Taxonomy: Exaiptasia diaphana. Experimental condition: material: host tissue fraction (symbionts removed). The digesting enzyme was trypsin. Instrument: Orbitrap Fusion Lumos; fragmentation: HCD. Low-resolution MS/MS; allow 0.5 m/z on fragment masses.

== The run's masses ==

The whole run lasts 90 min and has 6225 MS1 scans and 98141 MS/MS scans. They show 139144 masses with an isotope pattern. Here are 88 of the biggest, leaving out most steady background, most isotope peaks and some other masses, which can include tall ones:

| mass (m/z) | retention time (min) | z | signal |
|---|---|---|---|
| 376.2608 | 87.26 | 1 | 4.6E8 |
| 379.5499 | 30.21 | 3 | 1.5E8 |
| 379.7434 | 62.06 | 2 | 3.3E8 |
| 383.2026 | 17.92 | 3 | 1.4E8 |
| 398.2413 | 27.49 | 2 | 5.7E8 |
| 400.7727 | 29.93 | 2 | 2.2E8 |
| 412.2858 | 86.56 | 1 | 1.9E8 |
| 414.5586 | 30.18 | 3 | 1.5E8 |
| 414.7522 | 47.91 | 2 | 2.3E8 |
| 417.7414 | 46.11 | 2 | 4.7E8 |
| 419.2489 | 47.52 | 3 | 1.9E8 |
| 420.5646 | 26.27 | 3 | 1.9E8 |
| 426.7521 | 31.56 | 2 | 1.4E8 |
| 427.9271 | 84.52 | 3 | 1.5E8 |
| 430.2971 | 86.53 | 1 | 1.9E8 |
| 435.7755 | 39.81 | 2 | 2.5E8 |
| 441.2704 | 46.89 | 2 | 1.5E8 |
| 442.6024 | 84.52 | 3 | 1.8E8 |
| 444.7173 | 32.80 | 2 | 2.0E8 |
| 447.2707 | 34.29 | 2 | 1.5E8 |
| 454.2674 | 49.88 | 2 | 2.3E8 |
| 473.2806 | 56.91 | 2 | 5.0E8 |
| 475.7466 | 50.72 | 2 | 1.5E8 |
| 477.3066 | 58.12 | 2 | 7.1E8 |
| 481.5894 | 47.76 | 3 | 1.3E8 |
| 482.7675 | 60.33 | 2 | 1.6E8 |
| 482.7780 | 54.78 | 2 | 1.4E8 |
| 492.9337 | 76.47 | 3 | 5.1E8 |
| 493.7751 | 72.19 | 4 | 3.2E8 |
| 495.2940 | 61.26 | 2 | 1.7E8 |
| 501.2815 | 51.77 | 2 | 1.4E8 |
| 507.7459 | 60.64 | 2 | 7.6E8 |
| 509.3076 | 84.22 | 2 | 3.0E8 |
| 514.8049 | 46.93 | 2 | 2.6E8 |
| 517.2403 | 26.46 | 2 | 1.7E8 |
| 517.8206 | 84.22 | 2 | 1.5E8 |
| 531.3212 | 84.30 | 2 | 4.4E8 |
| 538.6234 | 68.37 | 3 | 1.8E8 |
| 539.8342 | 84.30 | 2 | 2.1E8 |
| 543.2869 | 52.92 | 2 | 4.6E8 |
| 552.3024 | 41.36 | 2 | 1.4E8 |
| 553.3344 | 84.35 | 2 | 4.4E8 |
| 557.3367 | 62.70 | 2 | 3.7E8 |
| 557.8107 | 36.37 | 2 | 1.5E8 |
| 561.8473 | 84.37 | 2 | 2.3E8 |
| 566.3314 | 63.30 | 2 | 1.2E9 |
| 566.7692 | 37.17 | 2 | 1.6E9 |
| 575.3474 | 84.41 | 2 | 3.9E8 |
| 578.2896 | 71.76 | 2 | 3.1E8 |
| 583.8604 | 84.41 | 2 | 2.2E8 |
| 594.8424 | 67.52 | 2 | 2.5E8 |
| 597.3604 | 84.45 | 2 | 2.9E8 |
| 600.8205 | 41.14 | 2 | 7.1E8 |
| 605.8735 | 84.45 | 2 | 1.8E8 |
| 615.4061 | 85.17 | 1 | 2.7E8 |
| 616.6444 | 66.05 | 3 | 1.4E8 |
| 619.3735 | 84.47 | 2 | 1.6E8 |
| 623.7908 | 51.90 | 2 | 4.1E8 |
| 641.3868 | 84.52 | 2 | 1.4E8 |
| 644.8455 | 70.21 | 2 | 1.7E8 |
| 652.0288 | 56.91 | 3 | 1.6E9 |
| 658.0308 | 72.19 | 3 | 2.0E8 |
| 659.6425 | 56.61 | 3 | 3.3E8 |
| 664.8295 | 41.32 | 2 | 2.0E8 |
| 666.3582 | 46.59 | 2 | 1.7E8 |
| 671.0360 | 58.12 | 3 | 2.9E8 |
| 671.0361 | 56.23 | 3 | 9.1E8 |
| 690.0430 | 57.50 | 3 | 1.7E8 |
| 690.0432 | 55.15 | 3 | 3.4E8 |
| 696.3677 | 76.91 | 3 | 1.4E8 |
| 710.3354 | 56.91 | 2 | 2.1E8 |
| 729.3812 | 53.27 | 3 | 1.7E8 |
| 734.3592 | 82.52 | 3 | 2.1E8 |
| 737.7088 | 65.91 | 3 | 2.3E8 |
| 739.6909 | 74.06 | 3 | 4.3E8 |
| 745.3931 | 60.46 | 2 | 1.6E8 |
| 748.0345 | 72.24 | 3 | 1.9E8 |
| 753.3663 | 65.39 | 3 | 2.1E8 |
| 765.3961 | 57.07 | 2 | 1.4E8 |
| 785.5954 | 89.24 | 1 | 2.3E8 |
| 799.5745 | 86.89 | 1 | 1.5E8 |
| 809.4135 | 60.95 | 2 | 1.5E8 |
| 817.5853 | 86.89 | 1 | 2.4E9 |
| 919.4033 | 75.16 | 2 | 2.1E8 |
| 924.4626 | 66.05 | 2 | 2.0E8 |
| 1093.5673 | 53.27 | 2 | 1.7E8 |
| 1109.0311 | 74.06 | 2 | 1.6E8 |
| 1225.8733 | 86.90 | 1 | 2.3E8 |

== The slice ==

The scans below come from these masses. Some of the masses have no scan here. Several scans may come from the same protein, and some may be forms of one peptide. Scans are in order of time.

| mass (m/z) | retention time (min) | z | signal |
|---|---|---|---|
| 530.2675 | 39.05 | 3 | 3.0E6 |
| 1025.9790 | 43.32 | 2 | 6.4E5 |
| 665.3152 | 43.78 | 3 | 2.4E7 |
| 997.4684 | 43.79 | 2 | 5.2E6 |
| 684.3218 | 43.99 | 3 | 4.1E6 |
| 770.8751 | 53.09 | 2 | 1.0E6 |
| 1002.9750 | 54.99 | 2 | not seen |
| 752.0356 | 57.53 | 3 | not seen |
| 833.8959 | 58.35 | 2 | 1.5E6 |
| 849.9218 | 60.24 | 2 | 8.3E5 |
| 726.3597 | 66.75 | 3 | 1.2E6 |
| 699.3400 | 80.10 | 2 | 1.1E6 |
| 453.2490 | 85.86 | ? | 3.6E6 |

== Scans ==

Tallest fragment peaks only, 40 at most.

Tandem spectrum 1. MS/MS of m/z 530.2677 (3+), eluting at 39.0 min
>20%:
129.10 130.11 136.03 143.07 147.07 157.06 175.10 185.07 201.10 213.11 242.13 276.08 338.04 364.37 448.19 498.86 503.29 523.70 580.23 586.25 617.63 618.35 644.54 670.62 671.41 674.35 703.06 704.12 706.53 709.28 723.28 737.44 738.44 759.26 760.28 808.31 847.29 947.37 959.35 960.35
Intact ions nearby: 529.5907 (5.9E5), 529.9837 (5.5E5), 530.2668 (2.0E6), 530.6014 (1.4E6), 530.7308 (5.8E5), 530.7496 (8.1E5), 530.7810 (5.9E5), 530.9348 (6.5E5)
Assignments: 147.07 [y1 +K] | 759.26 [y6] | 959.35 [y8 +SI] | 617.63 [y10 2+ +M[+15.9949]Q] | 674.35 [y11 2+ +I] | 703.06 [y12 2+ +G] | 738.44 [y13 2+ +A] | 185.07 [b2 +LA] | 242.13 [b3 +G] | 157.06 [a2]
Likeliest peptide: LAGIM[+15.9949]QSIHDTC[+57.0215]VK, 99%
Protein: Glutamate dehydrogenase (A0A913XDK2)

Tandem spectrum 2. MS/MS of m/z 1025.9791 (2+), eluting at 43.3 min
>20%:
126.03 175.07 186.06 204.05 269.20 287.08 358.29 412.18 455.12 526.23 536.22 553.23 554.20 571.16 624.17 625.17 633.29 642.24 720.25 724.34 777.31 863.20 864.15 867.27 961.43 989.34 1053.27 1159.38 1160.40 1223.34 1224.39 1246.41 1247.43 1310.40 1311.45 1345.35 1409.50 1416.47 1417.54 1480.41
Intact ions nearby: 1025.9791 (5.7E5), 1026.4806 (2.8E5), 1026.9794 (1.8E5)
Assignments: 175.07 [y1 +R] | 633.29 [y5] | 720.25 [y6 +S] | 867.27 [y7 +M[+15.9949]] | 1053.27 [y8 +E[+57.0215]] | 1223.34 [y10 +GL] | 1310.40 [y11 +S] | 1409.50 [y12 +V] | 1480.41 [y13 +A] | 287.08 [b3 +ATN] | 571.16 [b7] | 642.24 [b8 +A] | 269.20 [b3-H2O] | 455.12 [b6-NH3] | 553.23 [b7-H2O] | 554.20 [b7-NH3] | 624.17 [b8-H2O] | 625.17 [b8-NH3] | 724.34 [b9-NH3] | 1224.39 [y10 M+1] | 1311.45 [y11 M+1]
Likeliest peptide: ATNAGGVAVSGLE[+57.0215]M[+15.9949]SQNSER, 70% or another sequence or form, 30%
Protein: Glutamate dehydrogenase (A0A913XDK2), if the peptide is right

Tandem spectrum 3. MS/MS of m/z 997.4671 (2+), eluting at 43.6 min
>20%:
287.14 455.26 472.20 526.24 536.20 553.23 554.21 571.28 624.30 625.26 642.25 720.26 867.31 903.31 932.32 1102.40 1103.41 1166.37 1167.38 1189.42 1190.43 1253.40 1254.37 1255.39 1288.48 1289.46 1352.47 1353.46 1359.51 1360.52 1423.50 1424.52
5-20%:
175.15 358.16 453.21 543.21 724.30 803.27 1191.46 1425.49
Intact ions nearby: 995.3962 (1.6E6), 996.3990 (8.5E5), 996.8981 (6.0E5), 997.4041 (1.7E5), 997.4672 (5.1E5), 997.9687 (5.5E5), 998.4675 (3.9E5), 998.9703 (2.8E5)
Assignments: 175.15 [y1 +R] | 720.26 [y6] | 1166.37 [y10] | 1253.40 [y11 +S] | 1352.47 [y12 +V] | 1423.50 [y13 +A] | 287.14 [b3 +ATN] | 358.16 [b4 +A] | 472.20 [b6 +GG] | 571.28 [b7 +V] | 642.25 [b8 +A] | 553.23 [b7-H2O] | 554.21 [b7-NH3] | 624.30 [b8-H2O] | 625.26 [b8-NH3] | 724.30 [b9-NH3] | 543.21 [a7] | 867.31 [y7 or b11-H2O] | 1167.38 [y10 M+1] | 1254.37 [y11 M+1] | 1353.46 [y12 M+1] | 1424.52 [y13 M+1]
Likeliest peptide: ATNAGGVAVSGLEM[+15.9949]SQNSER, 99%
Protein: Glutamate dehydrogenase (A0A913XDK2)

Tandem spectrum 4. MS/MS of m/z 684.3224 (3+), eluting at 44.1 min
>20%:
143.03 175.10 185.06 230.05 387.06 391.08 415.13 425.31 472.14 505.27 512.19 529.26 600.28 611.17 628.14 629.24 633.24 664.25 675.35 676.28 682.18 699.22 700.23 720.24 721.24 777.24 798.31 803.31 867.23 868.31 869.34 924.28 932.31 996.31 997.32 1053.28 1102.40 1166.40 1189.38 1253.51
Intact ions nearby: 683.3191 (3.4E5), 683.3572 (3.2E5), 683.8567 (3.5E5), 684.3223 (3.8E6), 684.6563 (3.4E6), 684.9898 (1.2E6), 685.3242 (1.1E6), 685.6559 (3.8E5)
Relative to scan 3, the neutral mass is about 57.03 Da heavier. The peaks in common include scan 3's y1, y6, y10 and y11. Shifted by that mass: scan 3's b4 to 415.13, b6 to 529.26, b7 to 628.14, b8 to 699.22.
Assignments: 175.10 [y1 +R] | 391.08 [y3 +SE] | 505.27 [y4 +N] | 633.24 [y5 +Q] | 720.24 [y6 +S] | 867.23 [y7 +M[+15.9949]] | 996.31 [y8 +E] | 1166.40 [y10 +GL] | 1253.51 [y11 +S] | 230.05 [b2 +[+57.0215]-AT] | 415.13 [b4 +NA] | 472.14 [b5 +G] | 529.26 [b6 +G] | 628.14 [b7 +V] | 699.22 [b8 +A] | 798.31 [b9 +V] | 512.19 [b6-NH3] | 611.17 [b7-NH3] | 629.24 [b7 M+1] | 700.23 [b8 M+1] | 721.24 [y6 M+1] | 997.32 [y8 M+1]
Likeliest peptide: [+57.0215]-ATNAGGVAVSGLEM[+15.9949]SQNSER, 55% or another sequence or form, 45%
Protein: Glutamate dehydrogenase (A0A913XDK2), if the peptide is right

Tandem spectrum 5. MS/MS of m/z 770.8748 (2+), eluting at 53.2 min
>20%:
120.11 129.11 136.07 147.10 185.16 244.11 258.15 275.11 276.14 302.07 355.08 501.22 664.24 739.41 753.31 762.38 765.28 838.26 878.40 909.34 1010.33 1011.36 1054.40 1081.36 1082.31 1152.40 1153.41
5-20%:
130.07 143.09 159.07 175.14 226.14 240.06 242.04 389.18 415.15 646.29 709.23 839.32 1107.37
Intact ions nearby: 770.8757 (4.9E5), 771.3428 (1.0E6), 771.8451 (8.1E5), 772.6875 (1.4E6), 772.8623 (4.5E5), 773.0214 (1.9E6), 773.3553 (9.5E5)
Assignments: 175.14 [y1 +R] | 709.23 [y6] | 838.26 [y7 +E] | 909.34 [y8 +A] | 1010.33 [y9 +T] | 1081.36 [y10 +A] | 1152.40 [y11 +A] | 129.11 [b2 +AG] | 276.14 [b3 +F] | 389.18 [b4 +L] | 258.15 [b3-H2O] | 120.11 [imm(F)] | 136.07 [imm(Y)] | 839.32 [y7 M+1] | 1011.36 [y9 M+1] | 1082.31 [y10 M+1] | 1153.41 [y11 M+1]
Likeliest peptide: AGFLAATAENEGYAR, 99%
Protein: Uncharacterized protein (A0A913X2G9)

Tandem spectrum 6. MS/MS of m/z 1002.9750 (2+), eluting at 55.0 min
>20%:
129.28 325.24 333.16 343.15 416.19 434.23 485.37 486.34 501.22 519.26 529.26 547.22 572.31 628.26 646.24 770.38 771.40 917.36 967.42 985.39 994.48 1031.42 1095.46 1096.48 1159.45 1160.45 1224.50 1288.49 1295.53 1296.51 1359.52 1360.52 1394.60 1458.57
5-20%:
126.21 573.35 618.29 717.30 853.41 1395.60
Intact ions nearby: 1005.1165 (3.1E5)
Assignments: 485.37 [y5] | 572.31 [y6 +S] | 770.38 [y8 +PT] | 917.36 [y9 +M[+15.9949]] | 1031.42 [y10 +N] | 1159.45 [y12 +GA] | 1288.49 [y13 +E] | 1359.52 [y14 +A] | 1458.57 [y15 +V] | 333.16 [b3 +N[+0.9840]GC[+57.0215]] | 434.23 [b4 +T] | 547.22 [b5 +I] | 646.24 [b6 +V] | 717.30 [b7 +A] | 416.19 [b4-H2O] | 529.26 [b5-H2O] | 628.26 [b6-H2O] | 519.26 [a5] | 618.29 [a6] | 486.34 [y5 M+1] | 573.35 [y6 M+1] | 771.40 [y8 M+1] | 1160.45 [y12 M+1] | 1360.52 [y14 M+1]
Likeliest peptide: N[+0.9840]GC[+57.0215]TIVAEGANM[+15.9949]PTSPGAIK, 98%
Protein: Glutamate dehydrogenase (A0A913XDK2)

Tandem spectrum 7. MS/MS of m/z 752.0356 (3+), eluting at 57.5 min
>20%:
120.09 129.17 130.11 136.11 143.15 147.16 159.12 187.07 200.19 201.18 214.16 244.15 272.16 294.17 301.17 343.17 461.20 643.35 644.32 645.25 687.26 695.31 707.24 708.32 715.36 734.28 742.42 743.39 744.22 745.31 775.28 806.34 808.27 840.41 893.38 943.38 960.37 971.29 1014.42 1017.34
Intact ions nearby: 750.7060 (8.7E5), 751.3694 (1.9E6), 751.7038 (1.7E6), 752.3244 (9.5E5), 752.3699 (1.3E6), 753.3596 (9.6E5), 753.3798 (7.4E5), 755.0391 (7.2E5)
Assignments: 147.16 [y1 +K] | 294.17 [y2 +M[+15.9949]] | 707.24 [y6] | 806.34 [y7 +V] | 893.38 [y8 +S] | 143.15 [b2 +AA] | 214.16 [b3 +A] | 343.17 [b4 +E] | 960.37 [b9] | 129.17 [y1-H2O] | 120.09 [imm(F)] | 708.32 [y6 M+1]
Likeliest peptide: AAAEVNKEFGLDNSVADNIM[+15.9949]K selected as M+2, 90% or AAAEVNKEFGLDN[+0.9840]SVADNIM[+15.9949]K selected as M+1, 5%
Deamidation and a 13C precursor both add about 1 Da.
Protein: fumarate hydratase (A0A913XL91)

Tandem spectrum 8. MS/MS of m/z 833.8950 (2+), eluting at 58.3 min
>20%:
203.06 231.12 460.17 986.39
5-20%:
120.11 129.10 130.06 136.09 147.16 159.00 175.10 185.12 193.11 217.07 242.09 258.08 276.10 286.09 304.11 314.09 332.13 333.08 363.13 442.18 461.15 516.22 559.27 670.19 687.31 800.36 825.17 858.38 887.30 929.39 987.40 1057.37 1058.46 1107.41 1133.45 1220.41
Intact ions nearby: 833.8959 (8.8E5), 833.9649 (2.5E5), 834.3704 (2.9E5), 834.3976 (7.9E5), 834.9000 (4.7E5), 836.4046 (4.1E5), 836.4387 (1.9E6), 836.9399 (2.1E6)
Assignments: 147.16 [y1 +K] | 276.10 [y2 +E] | 363.13 [y3 +S] | 460.17 [y4 +P] | 559.27 [y5 +V] | 687.31 [y6 +Q] | 800.36 [y7 +I] | 929.39 [y8 +E] | 986.39 [y9 +G] | 1133.45 [y10 +F] | 1220.41 [y11 +S] | 231.12 [b2 +TE] | 332.13 [b3 +T] | 129.10 [y1-H2O] | 258.08 [y2-H2O] | 442.18 [y4-H2O] | 670.19 [y6-NH3] | 314.09 [b3-H2O] | 516.22 [b5-H2O] | 203.06 [a2] | 304.11 [a3] | 825.17 [precursor-H2O 2+] | 120.11 [imm(F)] | 461.15 [y4 M+1] | 987.40 [y9 M+1]
Likeliest peptide: TETDSFGEIQVPSEK, 99%
Protein: fumarate hydratase (A0A913XL91)

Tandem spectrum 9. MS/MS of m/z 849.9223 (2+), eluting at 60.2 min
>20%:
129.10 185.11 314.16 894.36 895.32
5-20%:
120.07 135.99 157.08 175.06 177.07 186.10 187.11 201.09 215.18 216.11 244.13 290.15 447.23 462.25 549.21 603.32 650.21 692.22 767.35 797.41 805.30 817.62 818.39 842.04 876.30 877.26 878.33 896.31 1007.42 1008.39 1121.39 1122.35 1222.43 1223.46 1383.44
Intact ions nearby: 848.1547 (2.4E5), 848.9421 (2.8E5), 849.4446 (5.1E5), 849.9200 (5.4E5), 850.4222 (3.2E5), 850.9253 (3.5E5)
Assignments: 462.25 [y4] | 549.21 [y5 +S] | 650.21 [y6 +T] | 797.41 [y7 +F] | 894.36 [y8 +P] | 1007.42 [y9 +L] | 1121.39 [y10 +N] | 1222.43 [y11 +T] | 185.11 [b2 +IA] | 314.16 [b3 +E] | 692.22 [b6 +YTN] | 805.30 [b7 +L] | 129.10 [y1-H2O] | 244.13 [y2-NH3] | 876.30 [y8-H2O] | 877.26 [y8-NH3] | 157.08 [a2] | 120.07 [imm(F)] | 135.99 [imm(Y)] | 878.33 [y8-NH3 M+1] | 895.32 [y8 M+1] | 1008.39 [y9 M+1] | 1122.35 [y10 M+1] | 1223.46 [y11 M+1]
Likeliest peptide: IAEYTNLPFTSNSNK, 99%
Protein: fumarate hydratase (A0A913XL91)

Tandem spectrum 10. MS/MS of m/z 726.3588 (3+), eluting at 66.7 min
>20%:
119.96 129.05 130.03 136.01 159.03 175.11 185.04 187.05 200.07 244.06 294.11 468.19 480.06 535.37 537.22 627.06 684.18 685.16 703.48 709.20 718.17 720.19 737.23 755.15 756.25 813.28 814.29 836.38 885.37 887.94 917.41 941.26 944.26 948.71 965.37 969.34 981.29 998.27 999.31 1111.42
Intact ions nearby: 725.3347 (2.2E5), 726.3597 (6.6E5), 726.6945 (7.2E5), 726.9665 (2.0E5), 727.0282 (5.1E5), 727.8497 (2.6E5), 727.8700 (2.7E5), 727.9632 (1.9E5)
Assignments: 175.11 [y1 +R] | 480.06 [y4 +AYA] | 537.22 [y5 +G] | 684.18 [y6 +F] | 813.28 [y7 +E] | 941.26 [y8 +Q] | 998.27 [y9 +G] | 1111.42 [y10 +L] | 468.19 [b4] | 755.15 [b7 +DAT] | 965.37 [b9 +PL] | 885.37 [b17 2+] | 737.23 [b7-H2O] | 720.19 [precursor-H2O 3+] | 119.96 [imm(F)] | 136.01 [imm(Y)] | 685.16 [y6 M+1] | 756.25 [b7 M+1] | 814.29 [y7 M+1] | 999.31 [y9 M+1]
Likeliest peptide: THTQDATPLTLGQEFGAYAR, 99%
Protein: fumarate hydratase (A0A913XL91)

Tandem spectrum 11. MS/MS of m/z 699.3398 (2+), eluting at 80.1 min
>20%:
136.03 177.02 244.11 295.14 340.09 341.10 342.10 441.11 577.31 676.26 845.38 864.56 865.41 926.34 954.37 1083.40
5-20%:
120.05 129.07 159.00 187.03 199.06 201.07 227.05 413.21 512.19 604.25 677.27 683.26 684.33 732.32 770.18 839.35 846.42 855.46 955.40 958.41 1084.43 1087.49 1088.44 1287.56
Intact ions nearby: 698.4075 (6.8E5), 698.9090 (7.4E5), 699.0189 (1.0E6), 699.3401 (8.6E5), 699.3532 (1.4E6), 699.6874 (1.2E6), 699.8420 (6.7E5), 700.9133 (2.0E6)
Assignments: 577.31 [y5] | 676.26 [y6 +V] | 839.35 [y7 +Y] | 954.37 [y8 +D] | 1083.40 [y9 +E] | 187.03 [b2 +DA] | 244.11 [b3 +G] | 159.00 [a2] | 120.05 [imm(F)] | 136.03 [imm(Y)] | 677.27 [y6 M+1] | 955.40 [y8 M+1] | 1084.43 [y9 M+1]
Likeliest peptide: DAGAEDYVALFAR, 99%
Protein: E3 ubiquitin-protein ligase LRSAM1-like (A0A913XHX7)

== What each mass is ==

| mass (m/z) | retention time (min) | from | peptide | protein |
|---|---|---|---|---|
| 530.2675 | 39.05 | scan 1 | LAGIM[+15.9949]QSIHDTC[+57.0215]VK | Glutamate dehydrogenase (A0A913XDK2) |
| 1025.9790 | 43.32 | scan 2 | ATNAGGVAVSGLE[+57.0215]M[+15.9949]SQNSER (uncertain) | Glutamate dehydrogenase (A0A913XDK2), if the peptide is right |
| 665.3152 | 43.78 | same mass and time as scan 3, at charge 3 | ATNAGGVAVSGLEM[+15.9949]SQNSER | Glutamate dehydrogenase (A0A913XDK2) |
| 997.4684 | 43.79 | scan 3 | ATNAGGVAVSGLEM[+15.9949]SQNSER | Glutamate dehydrogenase (A0A913XDK2) |
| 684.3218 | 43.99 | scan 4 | [+57.0215]-ATNAGGVAVSGLEM[+15.9949]SQNSER (uncertain) | Glutamate dehydrogenase (A0A913XDK2), if the peptide is right |
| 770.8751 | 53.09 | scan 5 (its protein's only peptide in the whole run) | AGFLAATAENEGYAR | Uncharacterized protein (A0A913X2G9) (rests on one peptide) |
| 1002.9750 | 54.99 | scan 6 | N[+0.9840]GC[+57.0215]TIVAEGANM[+15.9949]PTSPGAIK | Glutamate dehydrogenase (A0A913XDK2) |
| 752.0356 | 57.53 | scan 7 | AAAEVNKEFGLDNSVADNIM[+15.9949]K selected as M+2 | fumarate hydratase (A0A913XL91) |
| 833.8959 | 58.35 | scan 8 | TETDSFGEIQVPSEK | fumarate hydratase (A0A913XL91) |
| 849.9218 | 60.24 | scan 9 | IAEYTNLPFTSNSNK | fumarate hydratase (A0A913XL91) |
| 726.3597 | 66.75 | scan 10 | THTQDATPLTLGQEFGAYAR | fumarate hydratase (A0A913XL91) |
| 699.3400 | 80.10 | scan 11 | DAGAEDYVALFAR | E3 ubiquitin-protein ligase LRSAM1-like (A0A913XHX7) |
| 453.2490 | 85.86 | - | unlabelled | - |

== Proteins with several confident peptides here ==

- Scans 1, 3 and 6: 3 peptides of Glutamate dehydrogenase (A0A913XDK2). These scans cover residues 340-359, 373-392 and 404-417 of its 450 residues. Scans 2 and 4 may belong here too.
- Scans 7, 8, 9 and 10: 4 peptides of fumarate hydratase (A0A913XL91). These scans cover residues 40-54, 90-110, 222-241 and 285-299 of its 498 residues.